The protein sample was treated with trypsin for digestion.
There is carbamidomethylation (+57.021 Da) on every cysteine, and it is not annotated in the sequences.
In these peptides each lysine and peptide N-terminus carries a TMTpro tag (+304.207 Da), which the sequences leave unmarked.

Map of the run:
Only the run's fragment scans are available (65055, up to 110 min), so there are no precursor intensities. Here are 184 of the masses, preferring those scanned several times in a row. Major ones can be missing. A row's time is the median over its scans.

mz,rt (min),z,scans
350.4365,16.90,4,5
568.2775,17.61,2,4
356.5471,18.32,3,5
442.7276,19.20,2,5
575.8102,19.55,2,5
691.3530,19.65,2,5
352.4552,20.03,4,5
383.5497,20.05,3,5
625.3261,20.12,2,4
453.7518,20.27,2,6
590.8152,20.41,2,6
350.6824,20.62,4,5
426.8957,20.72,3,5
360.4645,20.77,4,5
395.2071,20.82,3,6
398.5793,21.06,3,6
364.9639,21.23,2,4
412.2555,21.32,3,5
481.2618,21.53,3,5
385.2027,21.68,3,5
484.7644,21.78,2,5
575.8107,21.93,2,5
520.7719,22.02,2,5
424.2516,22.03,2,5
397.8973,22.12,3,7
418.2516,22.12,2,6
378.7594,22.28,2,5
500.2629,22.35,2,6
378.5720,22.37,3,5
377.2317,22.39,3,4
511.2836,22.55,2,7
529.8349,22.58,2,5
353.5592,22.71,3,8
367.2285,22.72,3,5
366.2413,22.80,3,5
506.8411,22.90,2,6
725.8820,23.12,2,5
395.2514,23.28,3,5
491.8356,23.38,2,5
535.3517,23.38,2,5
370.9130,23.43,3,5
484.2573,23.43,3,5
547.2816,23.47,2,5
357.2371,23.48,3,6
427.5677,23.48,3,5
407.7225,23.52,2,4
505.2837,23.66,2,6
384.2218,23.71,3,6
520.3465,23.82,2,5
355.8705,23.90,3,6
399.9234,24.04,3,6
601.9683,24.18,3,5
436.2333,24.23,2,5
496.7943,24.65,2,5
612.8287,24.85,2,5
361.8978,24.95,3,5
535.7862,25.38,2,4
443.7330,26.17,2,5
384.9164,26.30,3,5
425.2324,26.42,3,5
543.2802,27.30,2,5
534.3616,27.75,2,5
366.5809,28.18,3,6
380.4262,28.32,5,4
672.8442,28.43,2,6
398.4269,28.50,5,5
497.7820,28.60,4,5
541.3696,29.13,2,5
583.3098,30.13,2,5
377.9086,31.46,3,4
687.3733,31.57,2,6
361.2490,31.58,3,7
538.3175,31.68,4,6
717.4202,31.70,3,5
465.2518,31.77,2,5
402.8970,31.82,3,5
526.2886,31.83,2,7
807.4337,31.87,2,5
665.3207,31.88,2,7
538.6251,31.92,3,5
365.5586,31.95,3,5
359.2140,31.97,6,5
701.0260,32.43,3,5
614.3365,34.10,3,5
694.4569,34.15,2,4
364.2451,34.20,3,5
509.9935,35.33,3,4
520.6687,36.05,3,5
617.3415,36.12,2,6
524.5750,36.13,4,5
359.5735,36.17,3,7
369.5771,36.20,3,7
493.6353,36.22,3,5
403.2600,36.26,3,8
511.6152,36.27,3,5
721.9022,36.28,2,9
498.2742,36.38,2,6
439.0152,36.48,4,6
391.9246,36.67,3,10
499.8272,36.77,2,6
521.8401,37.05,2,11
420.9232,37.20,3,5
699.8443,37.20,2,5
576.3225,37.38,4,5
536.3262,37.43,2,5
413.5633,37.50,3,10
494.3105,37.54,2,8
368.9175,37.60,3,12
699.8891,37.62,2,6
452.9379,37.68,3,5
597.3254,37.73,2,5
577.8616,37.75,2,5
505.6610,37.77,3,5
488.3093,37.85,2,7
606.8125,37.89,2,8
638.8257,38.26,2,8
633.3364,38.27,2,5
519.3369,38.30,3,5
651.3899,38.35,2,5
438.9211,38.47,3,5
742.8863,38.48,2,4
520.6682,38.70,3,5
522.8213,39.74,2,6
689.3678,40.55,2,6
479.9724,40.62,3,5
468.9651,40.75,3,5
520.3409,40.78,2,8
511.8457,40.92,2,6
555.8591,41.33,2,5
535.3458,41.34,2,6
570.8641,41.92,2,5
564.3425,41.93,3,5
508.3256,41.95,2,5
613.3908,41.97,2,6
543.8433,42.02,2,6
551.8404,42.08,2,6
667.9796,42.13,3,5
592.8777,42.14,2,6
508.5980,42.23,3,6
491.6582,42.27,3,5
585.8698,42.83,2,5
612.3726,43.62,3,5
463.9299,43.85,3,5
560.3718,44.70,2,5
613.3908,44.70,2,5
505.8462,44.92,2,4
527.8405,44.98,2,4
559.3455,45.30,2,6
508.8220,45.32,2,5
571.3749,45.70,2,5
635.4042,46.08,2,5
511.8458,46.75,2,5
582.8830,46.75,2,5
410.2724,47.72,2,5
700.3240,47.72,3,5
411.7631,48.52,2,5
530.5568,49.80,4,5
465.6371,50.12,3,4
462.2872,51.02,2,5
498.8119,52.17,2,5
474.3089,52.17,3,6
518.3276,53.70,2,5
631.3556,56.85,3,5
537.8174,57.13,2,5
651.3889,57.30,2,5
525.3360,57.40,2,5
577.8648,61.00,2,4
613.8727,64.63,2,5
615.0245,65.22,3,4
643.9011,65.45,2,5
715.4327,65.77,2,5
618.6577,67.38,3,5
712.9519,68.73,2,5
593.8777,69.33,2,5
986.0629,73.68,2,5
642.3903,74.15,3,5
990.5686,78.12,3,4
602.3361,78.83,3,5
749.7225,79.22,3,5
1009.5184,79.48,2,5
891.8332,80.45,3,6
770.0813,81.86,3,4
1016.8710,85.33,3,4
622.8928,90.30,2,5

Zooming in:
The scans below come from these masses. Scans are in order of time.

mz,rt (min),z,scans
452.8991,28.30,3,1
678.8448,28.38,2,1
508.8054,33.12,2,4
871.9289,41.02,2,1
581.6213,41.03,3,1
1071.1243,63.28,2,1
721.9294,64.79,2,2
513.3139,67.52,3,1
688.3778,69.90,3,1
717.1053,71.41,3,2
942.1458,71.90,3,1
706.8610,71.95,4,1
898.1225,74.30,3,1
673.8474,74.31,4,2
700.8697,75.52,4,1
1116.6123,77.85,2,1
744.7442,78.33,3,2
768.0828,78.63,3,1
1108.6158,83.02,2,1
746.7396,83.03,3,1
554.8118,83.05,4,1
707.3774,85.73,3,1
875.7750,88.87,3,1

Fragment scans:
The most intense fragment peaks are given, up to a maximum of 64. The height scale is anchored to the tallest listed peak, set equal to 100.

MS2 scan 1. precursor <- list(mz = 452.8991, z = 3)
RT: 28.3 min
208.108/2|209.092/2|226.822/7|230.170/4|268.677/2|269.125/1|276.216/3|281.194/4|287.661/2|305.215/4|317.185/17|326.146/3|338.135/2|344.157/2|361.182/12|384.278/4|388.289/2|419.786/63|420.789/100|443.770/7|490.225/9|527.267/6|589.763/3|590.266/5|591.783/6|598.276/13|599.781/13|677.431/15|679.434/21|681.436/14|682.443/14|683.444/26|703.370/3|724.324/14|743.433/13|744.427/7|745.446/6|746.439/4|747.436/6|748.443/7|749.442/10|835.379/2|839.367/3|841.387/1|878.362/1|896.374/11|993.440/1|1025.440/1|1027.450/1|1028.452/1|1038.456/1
Sequences that fit:
* RGDSFEGER: 99%
Fragment ions: 305.215 = intact tag, 317.185 = b3++, 344.157 = y3-NH3, 361.182 = y3, 490.225 = y4, 527.267 = b7++, 591.783 = b8++, 703.370 = b4-NH3, 724.324 = y6, 878.362 = y8-H2O, 896.374 = y8

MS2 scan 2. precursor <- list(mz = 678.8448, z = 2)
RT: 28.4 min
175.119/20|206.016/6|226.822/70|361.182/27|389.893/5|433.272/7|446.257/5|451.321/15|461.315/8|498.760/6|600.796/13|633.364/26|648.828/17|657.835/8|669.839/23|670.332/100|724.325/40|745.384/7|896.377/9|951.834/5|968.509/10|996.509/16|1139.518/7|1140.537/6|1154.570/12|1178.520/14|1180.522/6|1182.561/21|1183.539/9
Same neutral mass as scan 1, in a different charge state and at about the same time. The peaks in common include scan 1's y3, y6 and y8.
Sequences that fit:
* RGDSFEGER: 90%
Fragment ions: 175.119 = y1, 361.182 = y3, 461.315 = b1, 498.760 = b6++, 633.364 = b3, 669.839 = precursor-H2O++, 670.332 = precursor-NH3++, 724.325 = y6, 896.377 = y8, 968.509 = a6, 996.509 = b6, 1154.570 = a8, 1182.561 = b8

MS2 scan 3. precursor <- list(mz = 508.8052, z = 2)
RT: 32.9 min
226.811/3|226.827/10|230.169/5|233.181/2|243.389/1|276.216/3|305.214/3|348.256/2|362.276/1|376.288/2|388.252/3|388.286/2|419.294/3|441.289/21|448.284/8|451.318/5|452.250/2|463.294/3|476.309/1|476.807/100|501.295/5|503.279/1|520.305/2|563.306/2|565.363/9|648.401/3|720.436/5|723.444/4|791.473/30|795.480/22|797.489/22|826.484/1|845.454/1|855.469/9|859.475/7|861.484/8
Sequences that fit: unassigned

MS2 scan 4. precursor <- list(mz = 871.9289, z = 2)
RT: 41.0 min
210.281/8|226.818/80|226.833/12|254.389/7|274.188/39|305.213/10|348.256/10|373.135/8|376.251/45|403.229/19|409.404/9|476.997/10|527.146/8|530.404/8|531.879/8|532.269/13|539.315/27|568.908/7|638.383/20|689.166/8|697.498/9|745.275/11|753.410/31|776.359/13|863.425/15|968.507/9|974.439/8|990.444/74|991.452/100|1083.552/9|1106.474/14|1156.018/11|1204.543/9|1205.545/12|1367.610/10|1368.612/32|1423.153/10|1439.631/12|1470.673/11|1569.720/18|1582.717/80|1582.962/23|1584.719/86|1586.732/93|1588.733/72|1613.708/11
Sequences that fit:
* AYVDSQNEEEVR: 99%
Fragment ions: 274.188 = y2, 305.213 = intact tag, 348.256 = a1, 373.135 = int(NEE), 376.251 = b1, 403.229 = y3, 532.269 = y4, 539.315 = b2, 638.383 = b3, 753.410 = b4, 968.507 = b6, 990.444 = y8, 1204.543 = y10, 1205.545 = y10 iso1, 1367.610 = y11

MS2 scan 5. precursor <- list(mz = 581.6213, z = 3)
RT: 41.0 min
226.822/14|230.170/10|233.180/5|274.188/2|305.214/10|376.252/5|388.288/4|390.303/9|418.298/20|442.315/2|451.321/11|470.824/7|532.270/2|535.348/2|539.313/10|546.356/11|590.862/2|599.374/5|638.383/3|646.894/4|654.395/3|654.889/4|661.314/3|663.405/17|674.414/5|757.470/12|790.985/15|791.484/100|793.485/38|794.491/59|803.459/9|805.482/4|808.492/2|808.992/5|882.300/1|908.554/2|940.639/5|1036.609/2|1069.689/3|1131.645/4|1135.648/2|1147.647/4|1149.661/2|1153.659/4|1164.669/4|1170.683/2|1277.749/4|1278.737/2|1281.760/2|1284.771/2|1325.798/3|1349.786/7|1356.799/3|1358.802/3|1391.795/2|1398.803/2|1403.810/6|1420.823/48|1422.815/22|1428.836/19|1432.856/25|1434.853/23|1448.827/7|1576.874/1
Same neutral mass as scan 4, at another charge and at about the same time. Recurring here: scan 4's b1, b2, b3, y2 and y4.
Sequences that fit:
* AYVDSQNEEEVR: 90%
Fragment ions: 274.188 = y2, 305.214 = intact tag, 376.252 = b1, 532.270 = y4, 539.313 = b2, 638.383 = b3, 661.314 = y5

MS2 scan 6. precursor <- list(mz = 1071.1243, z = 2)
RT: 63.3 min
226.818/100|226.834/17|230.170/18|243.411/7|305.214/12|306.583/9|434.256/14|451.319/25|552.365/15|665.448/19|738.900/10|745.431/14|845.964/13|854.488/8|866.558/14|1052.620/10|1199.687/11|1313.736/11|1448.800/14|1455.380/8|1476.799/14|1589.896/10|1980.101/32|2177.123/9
Sequences that fit:
* EKGEFNYLTK: 99%
Fragment ions: 305.214 = intact tag, 434.256 = b1, 451.319 = y1, 552.365 = y2, 665.448 = y3, 738.900 = b7++, 845.964 = b9++, 854.488 = y9++, 866.558 = b2, 1052.620 = b4, 1199.687 = b5, 1313.736 = b6, 1448.800 = a7, 1476.799 = b7

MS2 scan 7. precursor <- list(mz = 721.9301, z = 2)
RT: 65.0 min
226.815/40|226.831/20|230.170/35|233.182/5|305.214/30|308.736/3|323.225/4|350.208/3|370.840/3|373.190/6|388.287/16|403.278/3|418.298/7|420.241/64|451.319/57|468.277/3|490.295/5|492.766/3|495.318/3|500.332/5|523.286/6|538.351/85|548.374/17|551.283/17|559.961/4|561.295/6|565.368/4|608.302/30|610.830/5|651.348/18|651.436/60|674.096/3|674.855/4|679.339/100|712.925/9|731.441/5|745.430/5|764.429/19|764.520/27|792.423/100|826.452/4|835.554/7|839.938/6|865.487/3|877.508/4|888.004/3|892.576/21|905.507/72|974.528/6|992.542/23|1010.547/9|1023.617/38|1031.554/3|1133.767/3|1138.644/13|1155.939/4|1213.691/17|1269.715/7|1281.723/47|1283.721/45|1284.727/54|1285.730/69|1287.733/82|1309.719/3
Sequences that fit:
* DMGAIISK: 99%
Fragment ions: 305.214 = intact tag, 373.190 = int(MGAI), 420.241 = b1, 451.319 = y1, 523.286 = a2, 538.351 = y2, 551.283 = b2, 608.302 = b3, 651.348 = a4, 651.436 = y3, 679.339 = b4, 712.925 = precursor-H2O++, 764.429 = a5, 764.520 = y4, 792.423 = b5, 835.554 = y5, 877.508 = a6, 892.576 = y6, 905.507 = b6, 974.528 = b7-H2O, 992.542 = b7, 1023.617 = y7

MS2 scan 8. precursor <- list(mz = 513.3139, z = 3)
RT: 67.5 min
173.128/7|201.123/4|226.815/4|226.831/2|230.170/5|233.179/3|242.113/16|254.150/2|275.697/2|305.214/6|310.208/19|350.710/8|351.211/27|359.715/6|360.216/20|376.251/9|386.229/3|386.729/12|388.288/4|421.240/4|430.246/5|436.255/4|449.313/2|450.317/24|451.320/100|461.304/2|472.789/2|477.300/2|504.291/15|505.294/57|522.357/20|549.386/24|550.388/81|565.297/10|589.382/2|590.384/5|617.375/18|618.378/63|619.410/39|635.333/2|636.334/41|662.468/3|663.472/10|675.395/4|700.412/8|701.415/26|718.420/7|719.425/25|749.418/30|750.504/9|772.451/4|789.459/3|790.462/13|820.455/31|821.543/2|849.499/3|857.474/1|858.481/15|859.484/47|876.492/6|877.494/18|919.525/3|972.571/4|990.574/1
Sequences that fit:
* MEALAVPAK: 99%
Fragment ions: 305.214 = intact tag, 310.208 = y3++, 436.255 = b1, 451.320 = y1, 522.357 = y2, 565.297 = b2, 619.410 = y3, 636.334 = b3, 749.418 = b4, 820.455 = b5, 919.525 = b6
Probable second peptide in the scan: AEITASLVK [z=3] - 505.294 = b2, 550.388 = y2, 618.378 = b3, 663.472 = y3, 719.425 = b4, 750.504 = y4, 790.462 = b5, 821.543 = y5, 877.494 = b6, 990.574 = b7

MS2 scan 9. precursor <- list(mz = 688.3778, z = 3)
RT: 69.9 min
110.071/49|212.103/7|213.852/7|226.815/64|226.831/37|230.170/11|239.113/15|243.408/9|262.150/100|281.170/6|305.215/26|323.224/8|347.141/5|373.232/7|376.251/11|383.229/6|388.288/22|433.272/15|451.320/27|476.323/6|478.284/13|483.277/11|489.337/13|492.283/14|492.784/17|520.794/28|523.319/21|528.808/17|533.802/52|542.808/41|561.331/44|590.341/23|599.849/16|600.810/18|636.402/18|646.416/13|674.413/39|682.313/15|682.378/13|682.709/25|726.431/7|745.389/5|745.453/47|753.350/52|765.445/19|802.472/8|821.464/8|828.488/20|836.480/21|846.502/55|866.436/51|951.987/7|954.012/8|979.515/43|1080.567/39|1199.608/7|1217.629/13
Sequences that fit:
* QAGIATHTLIASAFDSR: 99%
Fragment ions: 110.071 = immonium H, 239.113 = int(TH), 262.150 = y2, 305.215 = intact tag, 433.272 = b1, 483.277 = b7-H2O++, 492.283 = b7++, 492.784 = b7++ iso1, 533.802 = b8-H2O++, 542.808 = b8++, 561.331 = b3, 590.341 = b9-H2O++, 600.810 = y11-NH3++, 646.416 = a4, 674.413 = b4, 682.313 = y6, 682.378 = precursor-H2O+++, 682.709 = precursor-NH3+++, 745.453 = b5, 753.350 = y7, 828.488 = b6-H2O, 846.502 = b6, 866.436 = y8, 979.515 = y9, 1080.567 = y10, 1199.608 = y11-H2O, 1217.629 = y11

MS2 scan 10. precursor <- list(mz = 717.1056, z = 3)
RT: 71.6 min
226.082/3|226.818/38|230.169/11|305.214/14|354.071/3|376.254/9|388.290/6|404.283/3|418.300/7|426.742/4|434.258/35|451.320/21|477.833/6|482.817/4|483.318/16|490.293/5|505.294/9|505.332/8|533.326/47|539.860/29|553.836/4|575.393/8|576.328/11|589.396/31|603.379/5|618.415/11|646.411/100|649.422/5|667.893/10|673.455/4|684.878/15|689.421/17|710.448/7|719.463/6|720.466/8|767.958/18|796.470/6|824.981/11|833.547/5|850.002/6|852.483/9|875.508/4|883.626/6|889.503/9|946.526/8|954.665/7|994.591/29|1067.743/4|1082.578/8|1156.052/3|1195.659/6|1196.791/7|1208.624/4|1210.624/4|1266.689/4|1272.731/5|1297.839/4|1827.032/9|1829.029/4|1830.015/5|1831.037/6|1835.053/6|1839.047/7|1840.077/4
Sequences that fit:
* AEALYTEIAKK: 99%
Fragment ions: 305.214 = intact tag, 376.254 = b1, 451.320 = y1, 477.833 = y3++, 505.294 = b2, 576.328 = b3, 649.422 = y6++, 689.421 = b4, 850.002 = b10++, 852.483 = b5, 883.626 = y2, 954.665 = y3, 1067.743 = y4, 1082.578 = b7, 1195.659 = b8, 1196.791 = y5, 1266.689 = b9, 1297.839 = y6

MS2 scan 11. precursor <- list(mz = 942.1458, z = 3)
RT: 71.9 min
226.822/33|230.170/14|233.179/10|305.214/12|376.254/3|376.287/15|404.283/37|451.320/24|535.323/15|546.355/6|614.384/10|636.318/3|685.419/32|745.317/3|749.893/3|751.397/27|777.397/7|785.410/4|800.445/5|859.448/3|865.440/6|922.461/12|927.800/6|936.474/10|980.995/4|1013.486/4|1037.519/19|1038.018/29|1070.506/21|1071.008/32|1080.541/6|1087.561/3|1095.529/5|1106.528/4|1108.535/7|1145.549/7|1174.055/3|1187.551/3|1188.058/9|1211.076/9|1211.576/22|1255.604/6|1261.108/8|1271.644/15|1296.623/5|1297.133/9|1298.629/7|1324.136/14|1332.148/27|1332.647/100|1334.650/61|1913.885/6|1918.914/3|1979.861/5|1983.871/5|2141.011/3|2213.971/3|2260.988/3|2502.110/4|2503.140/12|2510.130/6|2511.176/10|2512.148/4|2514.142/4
Sequences that fit:
* VMTDNGWFAARPSGTEDAYK: 99%
Fragment ions: 305.214 = intact tag, 376.287 = a1, 404.283 = b1, 451.320 = y1, 535.323 = b2, 614.384 = y2, 685.419 = y3, 749.893 = y11++, 751.397 = b4, 777.397 = b11++, 785.410 = y12++, 800.445 = y4, 865.440 = b5, 922.461 = b6, 936.474 = precursor-NH3+++, 1037.519 = y16++, 1038.018 = y16++ iso1, 1070.506 = b17++, 1071.008 = b17++ iso1, 1080.541 = a7, 1087.561 = y7, 1108.535 = b7, 1145.549 = y18++, 1187.551 = b19++, 1188.058 = b19++ iso1, 1211.076 = y19++, 1211.576 = y19++ iso1, 1255.604 = b8, 1271.644 = y9

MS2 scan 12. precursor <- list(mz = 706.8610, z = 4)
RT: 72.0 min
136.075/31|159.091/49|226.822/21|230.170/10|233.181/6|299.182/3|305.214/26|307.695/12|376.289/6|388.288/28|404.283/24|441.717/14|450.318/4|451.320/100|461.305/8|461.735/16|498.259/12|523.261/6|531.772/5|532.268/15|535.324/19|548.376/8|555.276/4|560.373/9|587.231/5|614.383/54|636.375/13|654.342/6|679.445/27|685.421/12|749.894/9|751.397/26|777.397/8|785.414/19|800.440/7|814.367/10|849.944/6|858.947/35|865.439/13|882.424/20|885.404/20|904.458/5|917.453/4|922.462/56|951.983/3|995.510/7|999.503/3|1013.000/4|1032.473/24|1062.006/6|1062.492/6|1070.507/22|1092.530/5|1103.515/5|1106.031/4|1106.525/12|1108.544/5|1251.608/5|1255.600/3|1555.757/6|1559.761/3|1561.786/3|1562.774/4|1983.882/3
The same neutral mass as scan 11, at another charge and at about the same time. The peaks in common include that scan's b11++, b17++, y1, y2, y3, y4, y11++ and y12++.
Sequences that fit:
* VMTDNGWFAARPSGTEDAYK: 99%
Fragment ions: 136.075 = immonium Y, 159.091 = immonium W, 299.182 = y2-NH3++, 305.214 = intact tag, 307.695 = y2++, 376.289 = a1, 404.283 = b1, 451.320 = y1, 535.324 = b2, 587.231 = int(PSGTED), 614.383 = y2, 636.375 = b3, 685.421 = y3, 749.894 = y11++, 751.397 = b4, 777.397 = b11++, 785.414 = y12++, 800.440 = y4, 849.944 = y13-H2O++, 858.947 = y13++, 865.439 = b5, 904.458 = b6-H2O, 922.462 = b6, 951.983 = y14++, 1013.000 = b16++, 1070.507 = b17++, 1106.031 = b18++, 1108.544 = b7, 1255.600 = b8

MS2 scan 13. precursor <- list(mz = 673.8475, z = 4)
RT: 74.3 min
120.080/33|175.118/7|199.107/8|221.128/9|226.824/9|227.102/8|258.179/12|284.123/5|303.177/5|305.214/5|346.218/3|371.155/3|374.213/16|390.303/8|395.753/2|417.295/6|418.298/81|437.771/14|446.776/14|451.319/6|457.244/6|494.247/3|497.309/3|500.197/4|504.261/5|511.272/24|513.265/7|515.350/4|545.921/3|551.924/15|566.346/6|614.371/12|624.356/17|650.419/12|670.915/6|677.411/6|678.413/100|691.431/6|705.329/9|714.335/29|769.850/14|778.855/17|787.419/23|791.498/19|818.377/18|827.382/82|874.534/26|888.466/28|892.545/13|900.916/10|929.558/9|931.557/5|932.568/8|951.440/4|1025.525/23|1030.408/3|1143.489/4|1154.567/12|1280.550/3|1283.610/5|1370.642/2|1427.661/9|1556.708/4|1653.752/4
Sequences that fit:
* LPYITFPEGSEEHTYLHAQR: 99%
Fragment ions: 120.080 = immonium F, 175.118 = y1, 199.107 = int(PE-CO), 227.102 = int(PE), 284.123 = int(PEG), 303.177 = y2, 305.214 = intact tag, 371.155 = int(PEGS), 374.213 = y3, 390.303 = a1, 418.298 = b1, 494.247 = y4-NH3, 500.197 = int(PEGSE), 504.261 = y8-H2O++, 511.272 = y4, 513.265 = y8++, 515.350 = b2, 551.924 = y14+++, 624.356 = y5, 650.419 = a3, 678.413 = b3, 705.329 = y12-H2O++, 714.335 = y12++, 769.850 = y13-H2O++, 778.855 = y13++, 787.419 = y6, 791.498 = b4, 818.377 = y14-H2O++, 827.382 = y14++, 874.534 = b5-H2O, 888.466 = y7, 892.545 = b5, 900.916 = y15++, 951.440 = y16++, 1025.525 = y8, 1154.567 = y9, 1283.610 = y10, 1370.642 = y11, 1427.661 = y12, 1556.708 = y13, 1653.752 = y14

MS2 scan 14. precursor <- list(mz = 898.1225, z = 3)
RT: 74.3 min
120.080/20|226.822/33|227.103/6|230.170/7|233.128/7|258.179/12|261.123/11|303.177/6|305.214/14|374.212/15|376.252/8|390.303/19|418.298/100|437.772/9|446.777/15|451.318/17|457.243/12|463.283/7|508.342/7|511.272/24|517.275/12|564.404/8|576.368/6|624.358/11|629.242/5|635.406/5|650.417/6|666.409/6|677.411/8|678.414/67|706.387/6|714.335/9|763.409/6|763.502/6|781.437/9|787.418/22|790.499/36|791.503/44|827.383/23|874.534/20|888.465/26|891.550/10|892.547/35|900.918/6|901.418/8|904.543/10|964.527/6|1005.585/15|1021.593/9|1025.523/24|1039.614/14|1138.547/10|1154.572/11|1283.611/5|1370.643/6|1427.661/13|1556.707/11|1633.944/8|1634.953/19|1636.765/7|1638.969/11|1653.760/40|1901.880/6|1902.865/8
The same neutral mass as scan 13, at another charge and at about the same time. Recurring here: scan 13's y10, y11, y12, y12++, y13, y14, y14++ and y15++.
Sequences that fit:
* LPYITFPEGSEEHTYLHAQR: 90%
Fragment ions: 120.080 = immonium F, 227.103 = int(PE), 233.128 = int(PY-CO), 261.123 = int(PY), 303.177 = y2, 305.214 = intact tag, 374.212 = y3, 390.303 = a1, 418.298 = b1, 511.272 = y4, 624.358 = y5, 629.242 = int(PEGSEE), 650.417 = a3, 678.414 = b3, 714.335 = y12++, 763.502 = a4, 787.418 = y6, 791.503 = b4, 827.383 = y14++, 874.534 = b5-H2O, 888.465 = y7, 892.547 = b5, 900.918 = y15++, 901.418 = y15++ iso1, 1021.593 = b6-H2O, 1025.523 = y8, 1039.614 = b6, 1154.572 = y9, 1283.611 = y10, 1370.643 = y11, 1427.661 = y12, 1556.707 = y13, 1653.760 = y14, 1901.880 = y16

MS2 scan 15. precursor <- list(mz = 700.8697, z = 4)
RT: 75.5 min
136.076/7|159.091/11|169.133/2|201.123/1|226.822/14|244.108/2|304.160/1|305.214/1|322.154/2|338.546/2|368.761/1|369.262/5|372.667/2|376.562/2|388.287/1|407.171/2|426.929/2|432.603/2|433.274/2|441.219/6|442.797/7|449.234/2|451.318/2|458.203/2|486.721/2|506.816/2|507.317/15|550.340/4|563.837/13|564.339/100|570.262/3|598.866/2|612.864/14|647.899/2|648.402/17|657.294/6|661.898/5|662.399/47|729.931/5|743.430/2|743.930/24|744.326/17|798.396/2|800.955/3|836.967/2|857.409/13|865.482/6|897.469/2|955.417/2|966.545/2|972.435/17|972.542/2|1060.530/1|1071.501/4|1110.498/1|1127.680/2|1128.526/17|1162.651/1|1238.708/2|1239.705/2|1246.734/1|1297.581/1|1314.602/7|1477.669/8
Sequences that fit:
* KFENPVYWGVDLSSEHER: 99%
Fragment ions: 136.076 = immonium Y, 159.091 = immonium W, 201.123 = int(LS), 244.108 = int(WG), 304.160 = y2, 305.214 = intact tag, 369.262 = b1++, 372.667 = y6++, 407.171 = int(YWG), 441.219 = y3, 442.797 = b2++, 458.203 = int(WGVD), 486.721 = y8++, 507.317 = b3++, 564.339 = b4++, 570.262 = y4, 612.864 = b5++, 657.294 = y5, 662.399 = b6++, 743.930 = b7++, 744.326 = y6, 836.967 = b8++, 857.409 = y7, 865.482 = b9++, 955.417 = y8-NH3, 972.435 = y8, 1071.501 = y9, 1127.680 = b4, 1128.526 = y10, 1297.581 = y11-NH3, 1314.602 = y11, 1477.669 = y12

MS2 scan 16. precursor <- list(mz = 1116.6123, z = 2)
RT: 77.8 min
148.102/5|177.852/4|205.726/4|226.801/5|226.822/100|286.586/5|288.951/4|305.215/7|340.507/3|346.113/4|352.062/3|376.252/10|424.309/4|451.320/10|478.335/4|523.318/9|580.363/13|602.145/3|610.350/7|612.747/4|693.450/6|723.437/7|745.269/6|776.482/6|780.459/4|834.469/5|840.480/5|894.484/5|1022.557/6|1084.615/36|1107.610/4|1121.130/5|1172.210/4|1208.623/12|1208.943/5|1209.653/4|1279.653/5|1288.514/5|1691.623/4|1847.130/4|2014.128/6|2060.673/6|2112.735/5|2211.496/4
Sequences that fit:
* AFSIGGGQADALM[+15.9949]LEK: 99%
Fragment ions: 305.215 = intact tag, 376.252 = b1, 451.320 = y1, 523.318 = b2, 580.363 = y2, 610.350 = b3, 693.450 = y3, 723.437 = b4, 776.482 = y4-CH4SO, 780.459 = b5, 840.480 = y4, 1022.557 = b8, 1084.615 = precursor-CH4SO++, 1107.610 = precursor-H2O++, 1208.623 = b10, 1279.653 = b11

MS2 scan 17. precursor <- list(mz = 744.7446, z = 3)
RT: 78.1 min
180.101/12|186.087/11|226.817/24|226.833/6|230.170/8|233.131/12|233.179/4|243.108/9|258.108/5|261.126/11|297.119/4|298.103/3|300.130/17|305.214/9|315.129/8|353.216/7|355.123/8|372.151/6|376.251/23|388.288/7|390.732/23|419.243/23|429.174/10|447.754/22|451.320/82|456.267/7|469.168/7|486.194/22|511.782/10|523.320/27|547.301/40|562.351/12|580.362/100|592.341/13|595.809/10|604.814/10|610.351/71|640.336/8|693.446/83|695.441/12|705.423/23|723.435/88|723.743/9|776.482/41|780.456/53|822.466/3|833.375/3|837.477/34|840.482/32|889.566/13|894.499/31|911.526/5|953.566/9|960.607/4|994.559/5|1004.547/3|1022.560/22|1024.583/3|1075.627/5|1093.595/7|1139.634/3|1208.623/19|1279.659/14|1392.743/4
The same neutral mass as scan 16, at another charge and at about the same time. The peaks in common include scan 16's b5, b8, b10, b11, y1, y2, y3 and y4.
Sequences that fit:
* AFSIGGGQADALM[+15.9949]LEK: 99%
Fragment ions: 186.087 = int(GQ), 233.131 = int(LM[+15.9949]-CO), 243.108 = int(GGQ), 258.108 = int(ADA), 261.126 = int(LM[+15.9949]), 300.130 = int(GGGQ), 305.214 = intact tag, 315.129 = int(QAD), 372.151 = int(GQAD), 376.251 = b1, 451.320 = y1, 523.320 = b2, 562.351 = y2-H2O, 580.362 = y2, 592.341 = b3-H2O, 610.351 = b3, 693.446 = y3, 695.441 = a4, 705.423 = b4-H2O, 723.435 = b4, 776.482 = y4-CH4SO, 780.456 = b5, 822.466 = y4-H2O, 837.477 = b6, 840.482 = y4, 889.566 = y5-CH4SO, 894.499 = b7, 953.566 = y5, 960.607 = y6-CH4SO, 994.559 = a8, 1004.547 = b8-H2O, 1022.560 = b8, 1075.627 = y7-CH4SO, 1093.595 = b9, 1139.634 = y7, 1208.623 = b10, 1279.659 = b11, 1392.743 = b12

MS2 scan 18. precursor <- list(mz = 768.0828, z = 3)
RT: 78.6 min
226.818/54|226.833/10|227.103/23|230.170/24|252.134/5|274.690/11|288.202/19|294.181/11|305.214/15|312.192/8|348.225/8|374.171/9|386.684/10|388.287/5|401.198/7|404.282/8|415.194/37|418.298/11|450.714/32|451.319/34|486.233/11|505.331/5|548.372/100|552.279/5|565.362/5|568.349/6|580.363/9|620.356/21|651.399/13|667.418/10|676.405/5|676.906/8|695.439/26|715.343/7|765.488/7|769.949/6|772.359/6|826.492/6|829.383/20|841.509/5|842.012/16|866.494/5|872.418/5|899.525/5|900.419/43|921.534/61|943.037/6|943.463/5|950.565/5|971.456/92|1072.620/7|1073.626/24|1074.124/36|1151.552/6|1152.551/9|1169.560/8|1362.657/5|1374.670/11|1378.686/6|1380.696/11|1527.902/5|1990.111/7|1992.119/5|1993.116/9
Sequences that fit:
* SCYGGAAPTLVPEFPK: 99%
Fragment ions: 227.103 = int(PE), 274.690 = y2++, 294.181 = int(PTL-H2O), 305.214 = intact tag, 312.192 = int(PTL), 348.225 = y3++, 374.171 = int(PEF), 451.319 = y1, 548.372 = y2, 552.279 = b2, 695.439 = y3, 715.343 = b3, 772.359 = b4, 829.383 = b5, 872.418 = a6, 900.419 = b6, 921.534 = y5, 943.463 = a7, 971.456 = b7, 1151.552 = b9-H2O, 1169.560 = b9

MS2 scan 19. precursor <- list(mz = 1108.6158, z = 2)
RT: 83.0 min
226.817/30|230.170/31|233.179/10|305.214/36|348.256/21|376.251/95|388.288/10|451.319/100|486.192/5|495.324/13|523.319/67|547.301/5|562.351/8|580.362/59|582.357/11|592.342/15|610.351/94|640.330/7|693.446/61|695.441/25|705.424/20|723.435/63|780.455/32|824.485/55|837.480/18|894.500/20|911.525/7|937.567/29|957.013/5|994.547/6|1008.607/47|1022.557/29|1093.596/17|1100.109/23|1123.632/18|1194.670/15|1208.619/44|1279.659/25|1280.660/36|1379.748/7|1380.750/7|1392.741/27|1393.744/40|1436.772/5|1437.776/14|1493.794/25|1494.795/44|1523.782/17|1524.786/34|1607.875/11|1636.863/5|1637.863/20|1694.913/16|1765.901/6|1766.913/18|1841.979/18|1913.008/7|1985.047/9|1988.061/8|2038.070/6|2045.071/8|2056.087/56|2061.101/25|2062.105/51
Relative to scan 16, the neutral mass is about 15.99 Da lighter. The peaks in common include that scan's b4, b5, b8, b10, b11, y1, y2 and y3. Shifted by that mass: scan 16's y4 to 824.485.
Sequences that fit:
* AFSIGGGQADALMLEK: 99%
Fragment ions: 305.214 = intact tag, 348.256 = a1, 376.251 = b1, 451.319 = y1, 495.324 = a2, 523.319 = b2, 562.351 = y2-H2O, 580.362 = y2, 582.357 = a3, 592.342 = b3-H2O, 610.351 = b3, 693.446 = y3, 695.441 = a4, 705.424 = b4-H2O, 723.435 = b4, 780.455 = b5, 824.485 = y4, 837.480 = b6, 894.500 = b7, 937.567 = y5, 1008.607 = y6, 1022.557 = b8, 1093.596 = b9, 1100.109 = precursor-NH3++, 1123.632 = y7, 1194.670 = y8, 1208.619 = b10, 1279.659 = b11, 1280.660 = b11 iso1, 1379.748 = y10, 1380.750 = y10 iso1, 1392.741 = b12, 1393.744 = b12 iso1, 1436.772 = y11, 1493.794 = y12, 1494.795 = y12 iso1, 1523.782 = b13, 1636.863 = b14, 1765.901 = b15

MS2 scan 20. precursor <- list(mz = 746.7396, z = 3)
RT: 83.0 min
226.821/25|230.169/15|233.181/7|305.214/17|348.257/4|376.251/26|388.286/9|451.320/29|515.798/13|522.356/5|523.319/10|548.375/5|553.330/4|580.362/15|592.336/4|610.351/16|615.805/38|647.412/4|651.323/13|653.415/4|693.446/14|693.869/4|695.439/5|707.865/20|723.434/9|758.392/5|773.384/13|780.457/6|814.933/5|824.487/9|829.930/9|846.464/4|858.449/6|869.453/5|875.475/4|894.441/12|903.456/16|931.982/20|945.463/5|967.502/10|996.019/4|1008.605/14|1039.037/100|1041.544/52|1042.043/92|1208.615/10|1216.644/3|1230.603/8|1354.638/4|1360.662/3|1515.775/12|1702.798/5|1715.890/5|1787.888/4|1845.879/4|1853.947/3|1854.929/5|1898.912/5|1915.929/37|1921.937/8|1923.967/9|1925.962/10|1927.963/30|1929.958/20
Against scan 19, the neutral mass is about 21.98 Da heavier. Recurring here: that scan's b3, b4, b5, y1, y2, y3, y4 and y6. Shifted by that mass: that scan's b10 to 1230.603, b15 to 1787.888, y8 to 1216.644, y12 to 1515.775.
Sequences that fit:
* AFSIGGGQADALMLEK and a sodium ion in place of a proton (+21.982 Da), position not fixed by the fragments: 90%
Fragment ions: 305.214 = intact tag, 348.257 = a1, 376.251 = b1, 451.320 = y1, 523.319 = b2, 580.362 = y2, 592.336 = b3-H2O, 610.351 = b3, 693.446 = y3, 695.439 = a4, 723.434 = b4, 758.392 = y12++, 780.457 = b5, 814.933 = y13++, 824.487 = y4, 858.449 = y14++, 931.982 = y15++, 1008.605 = y6, 1216.644 = y8, 1230.603 = b10, 1515.775 = y12, 1715.890 = y14, 1787.888 = b15

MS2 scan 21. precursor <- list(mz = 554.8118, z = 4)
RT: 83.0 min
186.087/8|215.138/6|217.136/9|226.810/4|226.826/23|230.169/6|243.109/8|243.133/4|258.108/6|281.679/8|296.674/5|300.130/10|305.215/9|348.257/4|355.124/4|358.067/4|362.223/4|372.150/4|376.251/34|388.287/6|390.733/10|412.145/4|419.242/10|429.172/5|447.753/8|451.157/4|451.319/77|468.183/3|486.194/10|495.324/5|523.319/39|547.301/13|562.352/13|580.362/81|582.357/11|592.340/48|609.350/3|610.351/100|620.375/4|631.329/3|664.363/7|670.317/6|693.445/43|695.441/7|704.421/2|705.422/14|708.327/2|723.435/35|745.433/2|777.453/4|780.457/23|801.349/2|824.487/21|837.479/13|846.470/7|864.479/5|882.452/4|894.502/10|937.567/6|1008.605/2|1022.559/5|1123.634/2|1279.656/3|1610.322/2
The same neutral mass as scan 19, at another charge and at about the same time. Recurring here: scan 19's b11, y1, y2, y3, y4, y5, y6 and y7.
Sequences that fit:
* AFSIGGGQADALMLEK: 99%
Fragment ions: 186.087 = int(GQ), 215.138 = int(LE-CO), 243.109 = int(GGQ), 243.133 = int(LE), 258.108 = int(ADA), 281.679 = y2-H2O++, 300.130 = int(GGGQ), 305.215 = intact tag, 348.257 = a1, 372.150 = int(GQAD), 376.251 = b1, 451.319 = y1, 495.324 = a2, 523.319 = b2, 562.352 = y2-H2O, 580.362 = y2, 582.357 = a3, 592.340 = b3-H2O, 610.351 = b3, 693.445 = y3, 695.441 = a4, 705.422 = b4-H2O, 723.435 = b4, 780.457 = b5, 824.487 = y4, 837.479 = b6, 894.502 = b7, 937.567 = y5, 1008.605 = y6, 1022.559 = b8, 1123.634 = y7, 1279.656 = b11

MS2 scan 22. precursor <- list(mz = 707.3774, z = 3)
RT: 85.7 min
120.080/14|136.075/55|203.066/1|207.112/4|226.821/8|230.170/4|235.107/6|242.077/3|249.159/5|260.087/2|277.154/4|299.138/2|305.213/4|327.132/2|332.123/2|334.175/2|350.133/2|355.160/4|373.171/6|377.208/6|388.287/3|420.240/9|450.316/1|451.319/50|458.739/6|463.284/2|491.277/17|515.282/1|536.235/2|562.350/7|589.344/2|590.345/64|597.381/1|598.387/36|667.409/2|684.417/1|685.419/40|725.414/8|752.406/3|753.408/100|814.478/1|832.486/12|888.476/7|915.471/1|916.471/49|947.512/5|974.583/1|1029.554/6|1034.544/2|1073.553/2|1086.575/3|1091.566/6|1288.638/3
Sequences that fit:
* DAVYYLGSDFSFK: 99%
Fragment ions: 120.080 = immonium F, 136.075 = immonium Y, 203.066 = int(SD), 207.112 = int(FS-CO), 235.107 = int(FS), 242.077 = int(GSD-H2O), 249.159 = int(YL-CO), 260.087 = int(GSD), 277.154 = int(YL), 299.138 = int(YY-CO), 305.213 = intact tag, 327.132 = int(YY), 332.123 = int(SDF-H2O), 334.175 = int(AVY), 350.133 = int(SDF), 373.171 = int(LGSD), 420.240 = b1, 451.319 = y1, 463.284 = a2, 491.277 = b2, 562.350 = a3, 590.345 = b3, 598.387 = y2, 667.409 = y3-H2O, 685.419 = y3, 725.414 = a4, 753.408 = b4, 814.478 = y4-H2O, 832.486 = y4, 888.476 = a5, 916.471 = b5, 947.512 = y5, 1029.554 = b6, 1034.544 = y6, 1073.553 = y7-H2O, 1086.575 = b7, 1091.566 = y7, 1288.638 = b9

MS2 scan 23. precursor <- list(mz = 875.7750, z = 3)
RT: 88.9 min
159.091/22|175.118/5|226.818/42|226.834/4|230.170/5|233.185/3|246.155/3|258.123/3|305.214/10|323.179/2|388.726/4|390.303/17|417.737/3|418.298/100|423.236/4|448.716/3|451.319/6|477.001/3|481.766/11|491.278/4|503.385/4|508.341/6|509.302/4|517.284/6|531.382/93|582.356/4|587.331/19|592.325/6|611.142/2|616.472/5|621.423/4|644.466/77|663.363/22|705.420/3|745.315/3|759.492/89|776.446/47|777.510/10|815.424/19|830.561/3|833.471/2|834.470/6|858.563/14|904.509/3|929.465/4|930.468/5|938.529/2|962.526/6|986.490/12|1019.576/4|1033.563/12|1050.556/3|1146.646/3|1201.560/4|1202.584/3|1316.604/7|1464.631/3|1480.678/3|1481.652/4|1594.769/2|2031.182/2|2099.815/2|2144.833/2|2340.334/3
Sequences that fit:
* ADTALWALYDSQGNPMPLMAR: 99%
Fragment ions: 159.091 = immonium W, 175.118 = y1, 246.155 = y2, 305.214 = intact tag, 491.278 = b2, 587.331 = y5, 592.325 = b3, 663.363 = b4, 776.446 = b5, 815.424 = y7, 929.465 = y8, 930.468 = y8 iso1, 962.526 = b6, 986.490 = y9, 1033.563 = b7, 1146.646 = b8, 1316.604 = y12

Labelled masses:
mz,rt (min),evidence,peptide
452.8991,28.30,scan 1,RGDSFEGER
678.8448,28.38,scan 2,RGDSFEGER
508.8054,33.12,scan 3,unknown
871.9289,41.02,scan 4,AYVDSQNEEEVR
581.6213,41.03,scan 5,AYVDSQNEEEVR
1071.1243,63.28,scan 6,EKGEFNYLTK
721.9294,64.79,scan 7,DMGAIISK
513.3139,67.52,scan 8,MEALAVPAK
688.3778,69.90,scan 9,QAGIATHTLIASAFDSR
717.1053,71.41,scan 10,AEALYTEIAKK
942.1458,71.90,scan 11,VMTDNGWFAARPSGTEDAYK
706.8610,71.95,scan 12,VMTDNGWFAARPSGTEDAYK
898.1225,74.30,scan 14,LPYITFPEGSEEHTYLHAQR
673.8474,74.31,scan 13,LPYITFPEGSEEHTYLHAQR
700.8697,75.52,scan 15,KFENPVYWGVDLSSEHER
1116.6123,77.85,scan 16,AFSIGGGQADALM[+15.9949]LEK
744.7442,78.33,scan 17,AFSIGGGQADALM[+15.9949]LEK
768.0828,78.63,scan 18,SCYGGAAPTLVPEFPK
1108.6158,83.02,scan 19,AFSIGGGQADALMLEK
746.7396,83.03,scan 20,"AFSIGGGQADALMLEK, carrying a sodium ion in place of a proton (+21.982 Da) at an undetermined site"
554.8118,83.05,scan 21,AFSIGGGQADALMLEK
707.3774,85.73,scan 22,DAVYYLGSDFSFK
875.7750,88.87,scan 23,ADTALWALYDSQGNPMPLMAR